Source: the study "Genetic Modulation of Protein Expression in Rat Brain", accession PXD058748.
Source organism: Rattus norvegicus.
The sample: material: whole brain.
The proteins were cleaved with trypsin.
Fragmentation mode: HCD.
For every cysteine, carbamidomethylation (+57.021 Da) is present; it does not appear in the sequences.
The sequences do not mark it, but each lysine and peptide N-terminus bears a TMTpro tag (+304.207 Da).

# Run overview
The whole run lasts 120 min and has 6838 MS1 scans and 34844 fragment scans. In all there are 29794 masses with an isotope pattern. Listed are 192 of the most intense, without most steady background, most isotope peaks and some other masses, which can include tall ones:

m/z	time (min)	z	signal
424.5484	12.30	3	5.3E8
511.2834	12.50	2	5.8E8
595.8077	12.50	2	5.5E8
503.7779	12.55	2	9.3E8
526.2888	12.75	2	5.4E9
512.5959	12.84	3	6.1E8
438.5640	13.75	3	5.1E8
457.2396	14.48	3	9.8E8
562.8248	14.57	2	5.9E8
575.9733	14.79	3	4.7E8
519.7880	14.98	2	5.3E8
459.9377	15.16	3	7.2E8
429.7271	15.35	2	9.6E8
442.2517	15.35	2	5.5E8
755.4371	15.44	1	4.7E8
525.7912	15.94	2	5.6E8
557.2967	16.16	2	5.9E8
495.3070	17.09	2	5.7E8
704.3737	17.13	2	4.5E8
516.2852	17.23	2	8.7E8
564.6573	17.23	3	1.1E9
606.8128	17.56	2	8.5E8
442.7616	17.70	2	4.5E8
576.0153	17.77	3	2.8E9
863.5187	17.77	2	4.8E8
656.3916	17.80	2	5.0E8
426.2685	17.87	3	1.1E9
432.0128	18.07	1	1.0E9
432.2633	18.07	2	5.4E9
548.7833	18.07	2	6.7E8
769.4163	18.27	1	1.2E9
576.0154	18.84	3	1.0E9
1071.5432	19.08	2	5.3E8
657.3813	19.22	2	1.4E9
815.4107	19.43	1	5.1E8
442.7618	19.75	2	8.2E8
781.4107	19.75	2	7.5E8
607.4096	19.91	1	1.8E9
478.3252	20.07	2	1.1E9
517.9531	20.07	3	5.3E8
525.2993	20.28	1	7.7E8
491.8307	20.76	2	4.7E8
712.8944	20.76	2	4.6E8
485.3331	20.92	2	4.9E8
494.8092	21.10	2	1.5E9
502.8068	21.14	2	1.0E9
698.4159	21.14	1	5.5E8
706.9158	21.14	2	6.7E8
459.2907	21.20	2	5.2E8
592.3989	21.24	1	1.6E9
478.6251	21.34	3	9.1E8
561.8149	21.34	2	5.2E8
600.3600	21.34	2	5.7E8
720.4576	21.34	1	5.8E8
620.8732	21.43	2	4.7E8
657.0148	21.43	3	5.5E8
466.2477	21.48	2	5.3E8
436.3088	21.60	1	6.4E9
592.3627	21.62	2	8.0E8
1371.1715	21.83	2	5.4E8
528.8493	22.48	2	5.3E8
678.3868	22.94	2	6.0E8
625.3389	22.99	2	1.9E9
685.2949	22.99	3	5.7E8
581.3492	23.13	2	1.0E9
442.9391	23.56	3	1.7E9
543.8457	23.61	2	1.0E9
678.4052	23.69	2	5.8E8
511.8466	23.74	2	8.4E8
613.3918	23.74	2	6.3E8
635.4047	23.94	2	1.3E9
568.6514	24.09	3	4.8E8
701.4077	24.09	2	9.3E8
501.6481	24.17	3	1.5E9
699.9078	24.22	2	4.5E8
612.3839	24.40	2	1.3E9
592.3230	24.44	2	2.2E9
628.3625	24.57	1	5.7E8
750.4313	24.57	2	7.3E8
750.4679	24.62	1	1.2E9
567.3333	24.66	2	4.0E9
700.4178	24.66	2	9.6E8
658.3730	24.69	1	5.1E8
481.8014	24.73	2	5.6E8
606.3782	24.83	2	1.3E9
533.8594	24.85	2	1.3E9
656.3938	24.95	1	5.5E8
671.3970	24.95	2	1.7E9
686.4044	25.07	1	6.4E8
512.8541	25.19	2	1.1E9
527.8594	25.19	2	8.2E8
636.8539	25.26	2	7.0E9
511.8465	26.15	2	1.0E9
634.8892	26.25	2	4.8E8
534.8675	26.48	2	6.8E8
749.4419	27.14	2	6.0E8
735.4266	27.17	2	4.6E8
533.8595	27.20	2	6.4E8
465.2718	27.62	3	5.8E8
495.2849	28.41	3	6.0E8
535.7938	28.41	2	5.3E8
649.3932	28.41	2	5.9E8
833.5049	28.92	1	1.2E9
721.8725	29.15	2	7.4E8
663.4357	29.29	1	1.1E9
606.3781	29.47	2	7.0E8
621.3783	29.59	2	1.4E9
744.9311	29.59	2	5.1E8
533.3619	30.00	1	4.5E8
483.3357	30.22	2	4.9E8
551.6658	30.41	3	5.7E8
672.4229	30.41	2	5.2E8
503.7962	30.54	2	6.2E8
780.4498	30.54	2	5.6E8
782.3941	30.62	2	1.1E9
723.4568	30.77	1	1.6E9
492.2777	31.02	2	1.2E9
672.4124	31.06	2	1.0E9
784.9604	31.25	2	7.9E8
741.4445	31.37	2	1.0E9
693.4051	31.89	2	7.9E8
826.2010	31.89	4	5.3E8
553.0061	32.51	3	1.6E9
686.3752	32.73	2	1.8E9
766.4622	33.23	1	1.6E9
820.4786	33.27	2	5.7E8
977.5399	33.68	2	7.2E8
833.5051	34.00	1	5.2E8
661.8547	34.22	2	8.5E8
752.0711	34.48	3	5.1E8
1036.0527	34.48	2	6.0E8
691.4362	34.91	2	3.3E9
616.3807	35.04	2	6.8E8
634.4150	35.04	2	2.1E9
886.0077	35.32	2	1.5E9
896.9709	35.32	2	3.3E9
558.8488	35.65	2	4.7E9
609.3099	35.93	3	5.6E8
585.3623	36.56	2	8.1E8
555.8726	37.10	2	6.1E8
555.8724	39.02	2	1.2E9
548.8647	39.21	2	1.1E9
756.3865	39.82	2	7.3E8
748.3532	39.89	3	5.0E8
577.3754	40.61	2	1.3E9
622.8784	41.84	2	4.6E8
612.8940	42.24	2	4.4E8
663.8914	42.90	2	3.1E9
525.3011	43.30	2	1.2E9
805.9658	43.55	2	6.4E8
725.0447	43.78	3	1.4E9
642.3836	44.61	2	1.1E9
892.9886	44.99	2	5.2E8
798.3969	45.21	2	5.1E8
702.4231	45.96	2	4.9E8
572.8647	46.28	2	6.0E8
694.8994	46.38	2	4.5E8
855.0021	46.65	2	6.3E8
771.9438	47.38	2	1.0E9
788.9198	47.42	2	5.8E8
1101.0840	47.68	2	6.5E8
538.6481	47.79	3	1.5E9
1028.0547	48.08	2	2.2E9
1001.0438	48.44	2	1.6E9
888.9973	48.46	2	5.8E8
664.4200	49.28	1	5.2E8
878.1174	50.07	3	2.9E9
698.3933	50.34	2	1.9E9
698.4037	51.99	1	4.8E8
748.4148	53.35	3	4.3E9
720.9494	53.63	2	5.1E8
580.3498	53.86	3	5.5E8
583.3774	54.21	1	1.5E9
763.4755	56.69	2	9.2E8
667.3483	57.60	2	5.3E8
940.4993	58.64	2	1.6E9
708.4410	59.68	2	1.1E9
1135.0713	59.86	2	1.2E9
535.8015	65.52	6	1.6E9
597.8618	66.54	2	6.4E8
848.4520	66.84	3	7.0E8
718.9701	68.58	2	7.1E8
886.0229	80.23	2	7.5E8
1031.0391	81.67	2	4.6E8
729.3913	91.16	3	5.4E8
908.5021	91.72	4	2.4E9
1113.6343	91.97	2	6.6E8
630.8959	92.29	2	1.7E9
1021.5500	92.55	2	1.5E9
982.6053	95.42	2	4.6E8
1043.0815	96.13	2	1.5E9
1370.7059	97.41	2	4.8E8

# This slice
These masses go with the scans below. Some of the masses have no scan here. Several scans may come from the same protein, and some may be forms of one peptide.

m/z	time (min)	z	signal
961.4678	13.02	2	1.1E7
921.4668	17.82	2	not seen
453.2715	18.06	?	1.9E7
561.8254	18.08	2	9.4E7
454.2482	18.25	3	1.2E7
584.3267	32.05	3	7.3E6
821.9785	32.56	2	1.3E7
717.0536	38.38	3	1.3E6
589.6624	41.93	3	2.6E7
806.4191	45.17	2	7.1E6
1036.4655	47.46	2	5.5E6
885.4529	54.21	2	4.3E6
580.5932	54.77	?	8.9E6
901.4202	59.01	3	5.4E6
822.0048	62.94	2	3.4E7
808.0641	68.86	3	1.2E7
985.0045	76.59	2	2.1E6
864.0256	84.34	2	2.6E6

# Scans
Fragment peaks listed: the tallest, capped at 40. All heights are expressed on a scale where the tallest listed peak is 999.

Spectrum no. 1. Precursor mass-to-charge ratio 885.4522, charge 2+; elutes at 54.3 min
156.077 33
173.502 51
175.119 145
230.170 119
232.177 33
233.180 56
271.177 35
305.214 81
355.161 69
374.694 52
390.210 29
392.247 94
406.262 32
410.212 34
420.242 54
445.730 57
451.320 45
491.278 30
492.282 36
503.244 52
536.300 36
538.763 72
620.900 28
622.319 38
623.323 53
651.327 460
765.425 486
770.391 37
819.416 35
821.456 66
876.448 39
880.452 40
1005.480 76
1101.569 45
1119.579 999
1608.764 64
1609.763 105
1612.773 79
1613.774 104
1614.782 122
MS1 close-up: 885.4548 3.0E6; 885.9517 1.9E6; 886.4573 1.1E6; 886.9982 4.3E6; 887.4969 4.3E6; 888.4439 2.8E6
Fragment matches:
ion	m/z
y1 +R	175.119
y7	765.425
y8 +D	880.452
y11 +PAA	1119.579
b1 +S	392.247
b3 +GS	536.300
b4 +D	651.327
b6 +PA	819.416
b8 +AD	1005.480
y2-NH3	271.177
y11-H2O	1101.569
parent-H2O^2+	876.448
int(DPAA)	355.161
tag ion	305.214
Possible sequences:
- SGSDPAADAATSFLR, 99%

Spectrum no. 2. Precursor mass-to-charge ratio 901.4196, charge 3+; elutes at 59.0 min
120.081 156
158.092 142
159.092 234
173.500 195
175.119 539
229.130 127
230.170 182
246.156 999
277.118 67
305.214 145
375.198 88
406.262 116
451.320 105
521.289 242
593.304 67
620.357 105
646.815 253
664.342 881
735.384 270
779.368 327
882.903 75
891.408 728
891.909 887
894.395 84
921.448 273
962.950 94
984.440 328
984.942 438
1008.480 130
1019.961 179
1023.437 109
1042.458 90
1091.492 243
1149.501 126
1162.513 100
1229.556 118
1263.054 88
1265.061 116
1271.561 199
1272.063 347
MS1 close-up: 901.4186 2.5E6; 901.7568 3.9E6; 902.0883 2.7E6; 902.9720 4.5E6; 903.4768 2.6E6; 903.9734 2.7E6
Fragment matches:
ion	m/z
y1 +R	175.119
y2 +A	246.156
y3 +E	375.198
y5 +AF	593.304
y6 +A	664.342
y7 +D	779.368
y8 +D	894.395
y9 +E	1023.437
y11^2+ +IR	646.815
y15^2+	891.408
y17^2+ +AD	984.440
y19^2+ +VD	1091.492
b1 +T	406.262
b2 +D	521.289
b3 +V	620.357
b4 +D	735.384
b6 +AD	921.448
b7 +S	1008.480
b15^2+	1019.961
y1-NH3	158.092
y2-NH3	229.130
y10-NH3	1162.513
int(FE)	277.118
immonium F	120.081
immonium W	159.092
tag ion	305.214
y15^2+ iso1	891.909
y17^2+ iso1	984.942
Possible sequences:
- TDVDADSWSEIREDDAAFEAR, 99%

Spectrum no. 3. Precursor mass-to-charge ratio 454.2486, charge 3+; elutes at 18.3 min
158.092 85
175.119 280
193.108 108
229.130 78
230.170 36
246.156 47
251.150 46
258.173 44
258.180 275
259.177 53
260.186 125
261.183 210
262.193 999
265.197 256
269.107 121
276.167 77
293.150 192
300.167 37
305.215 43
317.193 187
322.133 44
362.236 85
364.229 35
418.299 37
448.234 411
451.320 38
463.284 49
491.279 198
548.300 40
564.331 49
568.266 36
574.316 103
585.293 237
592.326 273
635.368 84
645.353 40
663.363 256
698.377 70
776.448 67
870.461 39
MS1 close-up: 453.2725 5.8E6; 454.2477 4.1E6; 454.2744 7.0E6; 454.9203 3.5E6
Fragment matches:
ion	m/z
y1 +R	175.119
y2 +A	246.156
y3 +A	317.193
y4 +M	448.234
y5 +H	585.293
y5^2+	293.150
y6 +L	698.377
y8 +TA	870.461
b1 +G	362.236
b2 +E	491.279
b3 +T	592.326
b4 +A	663.363
b5 +L	776.448
y1-NH3	158.092
y2-NH3	229.130
y3-NH3	300.167
y5-NH3	568.266
b3-H2O	574.316
b4-H2O	645.353
a2	463.284
a3	564.331
a4	635.368
int(LH)	251.150
int(HM)	269.107
tag ion	305.215
Possible sequences:
- GETALHMAAR, 99%

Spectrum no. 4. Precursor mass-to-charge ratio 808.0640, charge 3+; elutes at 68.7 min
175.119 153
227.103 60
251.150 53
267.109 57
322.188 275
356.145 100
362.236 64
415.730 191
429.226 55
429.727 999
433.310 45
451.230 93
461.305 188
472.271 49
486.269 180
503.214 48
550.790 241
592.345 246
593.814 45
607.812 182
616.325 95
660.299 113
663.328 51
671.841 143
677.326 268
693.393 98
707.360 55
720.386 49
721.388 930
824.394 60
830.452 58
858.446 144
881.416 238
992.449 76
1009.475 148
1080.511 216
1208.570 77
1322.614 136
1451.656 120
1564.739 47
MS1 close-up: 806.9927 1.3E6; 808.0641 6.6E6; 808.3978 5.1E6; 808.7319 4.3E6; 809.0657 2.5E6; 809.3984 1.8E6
Fragment matches:
ion	m/z
y1 +R	175.119
y2 +F	322.188
y3 +E	451.230
y5 +PE	677.326
y6 +F	824.394
y7 +G	881.416
y8 +Q	1009.475
y9 +A	1080.511
y10 +Q	1208.570
y11 +N	1322.614
y12 +E	1451.656
y13 +L	1564.739
b1 +G	362.236
b2 +V	461.305
b3 +M	592.345
b4 +E	721.388
b5 +H	858.446
b5^2+	429.727
b6^2+ +L	486.269
b7^2+ +E	550.790
b8^2+ +N	607.812
b9^2+ +Q	671.841
b10^2+ +A	707.360
y5-NH3	660.299
y8-NH3	992.449
b9-NH3^2+	663.328
a2	433.310
a4	693.393
a5	830.452
int(PE)	227.103
int(HL)	251.150
int(EH)	267.109
int(PEE)	356.145
int(FPEE)	503.214
Possible sequences:
- GVMEHLENQAQGFPEEFR, 99%

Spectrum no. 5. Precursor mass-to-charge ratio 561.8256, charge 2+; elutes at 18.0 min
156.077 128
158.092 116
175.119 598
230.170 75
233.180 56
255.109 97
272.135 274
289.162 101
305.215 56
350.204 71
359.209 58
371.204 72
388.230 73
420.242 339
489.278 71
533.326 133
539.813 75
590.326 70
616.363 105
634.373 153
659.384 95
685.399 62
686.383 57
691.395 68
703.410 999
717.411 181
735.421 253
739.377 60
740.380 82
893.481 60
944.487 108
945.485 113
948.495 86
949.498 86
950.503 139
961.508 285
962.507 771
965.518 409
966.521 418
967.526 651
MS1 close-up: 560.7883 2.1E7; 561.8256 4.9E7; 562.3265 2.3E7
Fragment matches:
ion	m/z
y1 +R	175.119
y2 +N	289.162
y3 +V	388.230
y4 +T	489.278
y5 +T	590.326
y6 +L	703.410
b1 +D	420.242
b2 +L	533.326
b3 +T	634.373
b4 +T	735.421
y1-NH3	158.092
y2-NH3	272.135
y3-NH3	371.204
y6-H2O	685.399
y6-NH3	686.383
b3-H2O	616.363
b4-H2O	717.411
tag ion	305.215
Possible sequences:
- DLTTVNR, 99%

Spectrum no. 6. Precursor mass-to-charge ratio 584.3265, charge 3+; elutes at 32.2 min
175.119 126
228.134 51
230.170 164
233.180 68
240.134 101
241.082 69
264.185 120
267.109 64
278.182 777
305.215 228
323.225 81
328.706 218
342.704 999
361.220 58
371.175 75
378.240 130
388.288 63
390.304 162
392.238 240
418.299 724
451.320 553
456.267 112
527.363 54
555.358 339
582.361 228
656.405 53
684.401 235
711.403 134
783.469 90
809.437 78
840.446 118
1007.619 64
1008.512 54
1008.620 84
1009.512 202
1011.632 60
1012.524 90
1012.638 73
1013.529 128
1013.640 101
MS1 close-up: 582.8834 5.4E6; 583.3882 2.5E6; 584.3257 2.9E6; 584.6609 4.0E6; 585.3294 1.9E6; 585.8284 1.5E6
Fragment matches:
ion	m/z
y1 +K	451.320
y2 +M	582.361
y3 +E	711.403
y4 +E	840.446
b1 +I	418.299
b2 +H	555.358
b2^2+	278.182
b3 +E	684.401
b3^2+	342.704
b4 +V	783.469
b4^2+	392.238
b5^2+ +Q	456.267
a1	390.304
a2	527.363
a3	656.405
int(VQ)	228.134
int(HE)	267.109
tag ion	305.215
Possible sequences:
- IHEVQEEMK, 99%

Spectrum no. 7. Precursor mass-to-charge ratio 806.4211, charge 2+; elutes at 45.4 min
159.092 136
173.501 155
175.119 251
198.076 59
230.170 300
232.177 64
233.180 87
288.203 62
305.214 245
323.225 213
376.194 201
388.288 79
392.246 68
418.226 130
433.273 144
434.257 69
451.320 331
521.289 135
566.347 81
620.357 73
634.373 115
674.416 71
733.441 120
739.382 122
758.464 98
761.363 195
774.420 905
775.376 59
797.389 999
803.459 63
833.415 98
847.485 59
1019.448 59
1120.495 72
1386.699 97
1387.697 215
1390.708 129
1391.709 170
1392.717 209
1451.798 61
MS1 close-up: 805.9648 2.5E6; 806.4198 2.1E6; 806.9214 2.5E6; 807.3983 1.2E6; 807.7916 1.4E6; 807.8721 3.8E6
Fragment matches:
ion	m/z
y1 +R	175.119
y4 +GSG	376.194
b1 +S	392.246
b2 +E	521.289
b3 +I	634.373
b4 +V	733.441
b5 +N	847.485
parent-CH4SO^2+	774.420
tag ion	305.214
Possible sequences:
- SEIVNM[+15.9949]LEGSGR, 90%

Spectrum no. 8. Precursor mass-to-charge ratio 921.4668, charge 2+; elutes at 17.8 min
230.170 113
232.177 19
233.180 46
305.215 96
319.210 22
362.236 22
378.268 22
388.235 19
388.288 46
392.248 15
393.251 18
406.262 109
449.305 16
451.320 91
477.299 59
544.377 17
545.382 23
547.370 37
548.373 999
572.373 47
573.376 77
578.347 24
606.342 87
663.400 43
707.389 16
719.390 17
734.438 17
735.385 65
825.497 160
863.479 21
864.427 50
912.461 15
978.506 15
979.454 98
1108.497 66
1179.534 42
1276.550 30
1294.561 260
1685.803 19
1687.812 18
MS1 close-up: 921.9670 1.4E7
Fragment matches:
ion	m/z
y1 +K	451.320
y2 +P	548.373
y3 +D	663.400
y4 +A	734.438
y5 +E	863.479
y6 +D	978.506
b1 +T	406.262
b2 +A	477.299
b3 +E	606.342
b4 +E	735.385
b5 +E	864.427
b6 +D	979.454
b7 +E	1108.497
b8 +A	1179.534
b9 +D	1294.561
b9-H2O	1276.550
a1	378.268
a2	449.305
a3	578.347
a4	707.389
parent-H2O^2+	912.461
tag ion	305.215
Possible sequences:
- TAEEEDEADPK, 99%

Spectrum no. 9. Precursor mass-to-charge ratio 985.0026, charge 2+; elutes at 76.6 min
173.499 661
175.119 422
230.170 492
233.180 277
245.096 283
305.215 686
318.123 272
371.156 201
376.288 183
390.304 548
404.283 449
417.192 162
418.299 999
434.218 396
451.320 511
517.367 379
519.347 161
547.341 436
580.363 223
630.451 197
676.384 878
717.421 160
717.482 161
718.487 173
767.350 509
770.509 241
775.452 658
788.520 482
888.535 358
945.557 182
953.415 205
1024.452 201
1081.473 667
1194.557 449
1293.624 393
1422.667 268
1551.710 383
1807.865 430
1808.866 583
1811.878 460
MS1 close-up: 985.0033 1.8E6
Fragment matches:
ion	m/z
y1 +R	175.119
y3 +VC	434.218
y6 +FGE	767.350
y8 +GE	953.415
y9 +A	1024.452
y10 +G	1081.473
y11 +I	1194.557
y12 +V	1293.624
y13 +E	1422.667
y14 +E	1551.710
b1 +I	418.299
b2 +E	547.341
b3 +E	676.384
b4 +V	775.452
b5 +I	888.535
b6 +G	945.557
y2-NH3	318.123
y3-NH3	417.192
a1	390.304
a2	519.347
tag ion	305.215
Possible sequences:
- IEEVIGAGEFGEVCR, 99%

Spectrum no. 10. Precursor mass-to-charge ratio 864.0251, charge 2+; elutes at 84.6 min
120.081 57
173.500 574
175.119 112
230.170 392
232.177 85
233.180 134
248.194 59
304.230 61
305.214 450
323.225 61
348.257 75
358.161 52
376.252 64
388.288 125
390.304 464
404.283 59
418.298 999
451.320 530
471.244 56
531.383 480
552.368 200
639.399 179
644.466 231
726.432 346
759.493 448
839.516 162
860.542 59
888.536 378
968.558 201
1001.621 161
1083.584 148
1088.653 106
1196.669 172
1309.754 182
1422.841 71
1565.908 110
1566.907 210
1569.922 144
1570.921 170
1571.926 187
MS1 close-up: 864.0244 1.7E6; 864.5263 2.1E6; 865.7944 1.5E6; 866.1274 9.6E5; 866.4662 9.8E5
Fragment matches:
ion	m/z
y1 +K	451.320
y2 +T	552.368
y3 +S	639.399
y4 +S	726.432
y5 +L	839.516
y6 +E	968.558
y7 +D	1083.584
y8 +L	1196.669
y9 +L	1309.754
b1 +I	418.298
b2 +L	531.383
b3 +L	644.466
b4 +D	759.493
b5 +E	888.536
b6 +L	1001.621
b7 +S	1088.653
a1	390.304
a5	860.542
int(LDE)	358.161
int(LLDE)	471.244
tag ion	305.214
Possible sequences:
- ILLDELSSTK, 99%

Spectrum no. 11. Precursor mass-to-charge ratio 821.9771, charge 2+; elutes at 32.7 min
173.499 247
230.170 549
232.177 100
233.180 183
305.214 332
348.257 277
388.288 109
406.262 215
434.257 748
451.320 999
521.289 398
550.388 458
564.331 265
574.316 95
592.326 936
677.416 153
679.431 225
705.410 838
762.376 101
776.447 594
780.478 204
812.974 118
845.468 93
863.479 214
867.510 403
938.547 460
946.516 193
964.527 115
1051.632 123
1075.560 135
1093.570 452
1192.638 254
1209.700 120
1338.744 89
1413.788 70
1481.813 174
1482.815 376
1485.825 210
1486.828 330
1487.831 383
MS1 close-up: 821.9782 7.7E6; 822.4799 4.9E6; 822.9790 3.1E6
Fragment matches:
ion	m/z
y1 +K	451.320
y2 +V	550.388
y3 +E	679.431
y4 +T	780.478
y5 +S	867.510
y6 +A	938.547
y7 +I	1051.632
y9 +SA	1209.700
b1 +E	434.257
b2 +S	521.289
b3 +A	592.326
b4 +I	705.410
b5 +A	776.447
b6 +S	863.479
b7 +T	964.527
b8 +E	1093.570
b9 +V	1192.638
b3-H2O	574.316
b6-H2O	845.468
b7-H2O	946.516
b8-H2O	1075.560
a1	406.262
a3	564.331
a4	677.416
parent-H2O^2+	812.974
tag ion	305.214
Possible sequences:
- ESAIASTEVK, 99%

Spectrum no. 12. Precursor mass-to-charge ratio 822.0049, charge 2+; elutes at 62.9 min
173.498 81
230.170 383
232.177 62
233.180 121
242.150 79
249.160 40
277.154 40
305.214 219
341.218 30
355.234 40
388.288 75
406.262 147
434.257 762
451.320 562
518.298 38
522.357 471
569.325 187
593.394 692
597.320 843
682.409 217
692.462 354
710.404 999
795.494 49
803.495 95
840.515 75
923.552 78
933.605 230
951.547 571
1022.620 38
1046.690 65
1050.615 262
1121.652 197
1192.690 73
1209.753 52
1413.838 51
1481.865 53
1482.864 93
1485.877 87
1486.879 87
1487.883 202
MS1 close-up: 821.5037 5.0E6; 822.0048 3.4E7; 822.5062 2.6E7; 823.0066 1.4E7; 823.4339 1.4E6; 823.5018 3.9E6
Fragment matches:
ion	m/z
y1 +K	451.320
y2 +A	522.357
y3 +A	593.394
y4 +V	692.462
y6 +IQ	933.605
y7 +I	1046.690
y8 +Y	1209.753
b1 +E	434.257
b2 +Y	597.320
b3 +I	710.404
b5 +IQ	951.547
b6 +V	1050.615
b7 +A	1121.652
b8 +A	1192.690
y5-NH3	803.495
a1	406.262
a2	569.325
a3	682.409
a5	923.552
a6	1022.620
int(IQ)	242.150
int(YI-CO)	249.160
int(YI)	277.154
int(IQV)	341.218
int(IIQ)	355.234
int(YIIQ)	518.298
tag ion	305.214
Possible sequences:
- EYIIQVAAK, 99%

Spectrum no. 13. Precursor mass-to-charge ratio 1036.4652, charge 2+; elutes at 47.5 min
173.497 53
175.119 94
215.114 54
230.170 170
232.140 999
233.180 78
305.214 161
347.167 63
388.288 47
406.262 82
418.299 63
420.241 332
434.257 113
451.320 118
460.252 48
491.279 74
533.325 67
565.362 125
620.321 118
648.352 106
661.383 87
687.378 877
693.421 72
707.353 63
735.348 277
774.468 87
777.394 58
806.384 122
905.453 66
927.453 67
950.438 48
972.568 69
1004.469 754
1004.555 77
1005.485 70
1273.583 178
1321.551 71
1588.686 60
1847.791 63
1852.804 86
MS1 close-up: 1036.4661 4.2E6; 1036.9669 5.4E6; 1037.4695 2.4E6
Fragment matches:
ion	m/z
y1 +R	175.119
y2 +G	232.140
y3 +D	347.167
y4 +L	460.252
y7 +GAV	687.378
b1 +D	420.241
b2 +A	491.279
b3 +E	620.321
b4 +D	735.348
b5 +A	806.384
y2-NH3	215.114
y13-CH4SO	1273.583
y16-CH4SO	1588.686
b10-CH4SO	1321.551
a4	707.353
parent-CH4SO^2+	1004.469
tag ion	305.214
Possible sequences:
- DAEDAM[+15.9949]DAMDGAVLDGR, 95%
Probable second peptide in the scan: EVDEQM[+15.9949]LNVQNK (2+), giving y1 451.320, b2 533.325, y2 565.362, b3 648.352, y3 693.421, b4 777.394, b5 905.453

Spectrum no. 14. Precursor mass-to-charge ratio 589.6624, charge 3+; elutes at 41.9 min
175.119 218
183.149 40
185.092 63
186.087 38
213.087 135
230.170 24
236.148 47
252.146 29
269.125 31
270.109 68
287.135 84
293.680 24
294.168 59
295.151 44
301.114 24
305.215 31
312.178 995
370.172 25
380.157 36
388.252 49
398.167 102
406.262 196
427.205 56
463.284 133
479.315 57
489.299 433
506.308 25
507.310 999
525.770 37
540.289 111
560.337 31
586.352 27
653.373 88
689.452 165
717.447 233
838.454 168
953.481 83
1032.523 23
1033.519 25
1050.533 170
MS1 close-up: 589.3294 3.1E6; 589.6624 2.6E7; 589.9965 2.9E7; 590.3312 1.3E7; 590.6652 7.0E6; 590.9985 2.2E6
Fragment matches:
ion	m/z
y1 +R	175.119
y2 +H	312.178
y3 +D	427.205
y4 +L	540.289
y5 +I	653.373
y7 +GQ	838.454
y8 +D	953.481
y9 +P	1050.533
y9^2+	525.770
b1 +T	406.262
b2 +T	507.310
b4 +PL	717.447
y2-H2O	294.168
y2-NH3	295.151
y9-H2O	1032.523
b2-H2O	489.299
b3-H2O	586.352
a2	479.315
a4	689.452
int(PD-CO)	185.092
int(GQ)	186.087
int(PD)	213.087
int(PDG)	270.109
int(DGQ)	301.114
int(PDGQ)	398.167
tag ion	305.215
y9-H2O iso1	1033.519
Possible sequences:
- TTPLPDGQILDHR, 99%

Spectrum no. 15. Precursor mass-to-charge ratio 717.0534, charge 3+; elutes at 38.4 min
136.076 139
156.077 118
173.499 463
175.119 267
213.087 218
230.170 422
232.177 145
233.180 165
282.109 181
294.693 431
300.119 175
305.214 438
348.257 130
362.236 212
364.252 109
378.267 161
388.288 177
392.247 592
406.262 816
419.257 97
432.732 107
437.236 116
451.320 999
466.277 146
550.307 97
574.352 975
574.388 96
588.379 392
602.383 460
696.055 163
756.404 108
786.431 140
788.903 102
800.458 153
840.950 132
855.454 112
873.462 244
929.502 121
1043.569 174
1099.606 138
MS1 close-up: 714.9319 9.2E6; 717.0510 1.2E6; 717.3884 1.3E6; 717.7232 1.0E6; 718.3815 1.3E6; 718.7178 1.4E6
Fragment matches:
ion	m/z
y1 +K	451.320
y2 +H	588.379
y2^2+	294.693
y4^2+ +M[+15.9949]E	432.732
b1 +T	406.262
b3 +PA	574.352
b5 +PD	786.431
b6 +S	873.462
b8 +LG	1043.569
y4-CH4SO	800.458
y5-CH4SO	929.502
y7-CH4SO	1099.606
b6-H2O	855.454
a1	378.267
int(PD)	213.087
int(PDS-H2O)	282.109
int(PDS)	300.119
tag ion	305.214
Possible sequences:
- TPAPDSLGLEM[+15.9949]EHK, 99%

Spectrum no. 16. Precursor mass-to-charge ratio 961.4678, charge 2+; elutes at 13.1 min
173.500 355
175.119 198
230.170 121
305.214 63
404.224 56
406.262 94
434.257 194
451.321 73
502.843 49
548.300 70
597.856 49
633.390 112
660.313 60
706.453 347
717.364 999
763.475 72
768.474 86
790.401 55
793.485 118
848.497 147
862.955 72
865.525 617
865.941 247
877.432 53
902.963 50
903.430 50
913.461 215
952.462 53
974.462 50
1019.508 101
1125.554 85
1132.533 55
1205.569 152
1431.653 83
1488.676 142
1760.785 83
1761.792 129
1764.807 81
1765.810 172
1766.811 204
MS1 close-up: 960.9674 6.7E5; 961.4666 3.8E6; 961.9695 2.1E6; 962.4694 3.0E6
Fragment matches:
ion	m/z
y1 +R	175.119
y4 +AAS	404.224
y9	717.364
y11 +AD	903.430
y12 +A	974.462
y14 +SA	1132.533
y19	1431.653
y20 +G	1488.676
b1 +E	434.257
b3 +GG	548.300
b7	790.401
b8 +S	877.432
b10 +AA	1019.508
b12 +AD	1205.569
a1	406.262
parent-H2O^2+	952.462
tag ion	305.214
Possible sequences:
- EGGGGGASAAADGGAGAAASR, 99%

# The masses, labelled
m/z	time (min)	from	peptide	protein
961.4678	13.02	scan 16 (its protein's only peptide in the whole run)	EGGGGGASAAADGGAGAAASR	Ksr1 (rests on one peptide)
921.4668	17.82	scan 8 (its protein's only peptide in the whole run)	TAEEEDEADPK	Ptms (rests on one peptide)
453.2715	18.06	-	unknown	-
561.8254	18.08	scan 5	DLTTVNR	Spectrin beta chain (A6HCB4)
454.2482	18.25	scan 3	GETALHMAAR	Ank2
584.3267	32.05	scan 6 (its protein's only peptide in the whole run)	IHEVQEEMK	Ube4b (rests on one peptide)
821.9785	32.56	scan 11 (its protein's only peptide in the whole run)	ESAIASTEVK	Hdac5 (rests on one peptide)
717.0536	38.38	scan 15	TPAPDSLGLEM[+15.9949]EHK	Ptar1
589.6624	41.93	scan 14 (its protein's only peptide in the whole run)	TTPLPDGQILDHR	Itpka (rests on one peptide)
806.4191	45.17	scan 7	SEIVNM[+15.9949]LEGSGR	Ank1
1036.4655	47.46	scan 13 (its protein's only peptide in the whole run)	DAEDAM[+15.9949]DAMDGAVLDGR	Srsf2 (rests on one peptide)
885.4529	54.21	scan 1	SGSDPAADAATSFLR	Ank1
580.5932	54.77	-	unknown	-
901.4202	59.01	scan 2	TDVDADSWSEIREDDAAFEAR	Ank2
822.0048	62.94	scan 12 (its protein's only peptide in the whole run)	EYIIQVAAK	Cntfr (rests on one peptide)
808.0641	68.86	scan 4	GVMEHLENQAQGFPEEFR	Spectrin beta chain (A6HCB4)
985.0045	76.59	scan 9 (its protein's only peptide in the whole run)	IEEVIGAGEFGEVCR	Ephb3 (rests on one peptide)
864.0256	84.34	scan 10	ILLDELSSTK	Ptar1

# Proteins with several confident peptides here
- Scans 1 and 7: 2 peptides of Ankyrin 1 (Ank1, A0A8I6GAS7). These scans cover residues 8-22 and 1481-1492 of its 1895 residues.
- Scans 2 and 3: 2 peptides of Ankyrin 2 (Ank2, A0A0G2KAS9). These scans cover residues 479-488 and 3049-3069 of its 4013 residues.
- Scans 4 and 5: 2 peptides of Spectrin beta chain (LOC314251, A6HCB4). These scans cover residues 797-814 and 1410-1416 of its 2347 residues.
- Scans 10 and 15: 2 peptides of Protein prenyltransferase alpha subunit repeat containing 1 (Ptar1, D3ZWG9). These scans cover residues 299-308 and 466-479 of its 509 residues.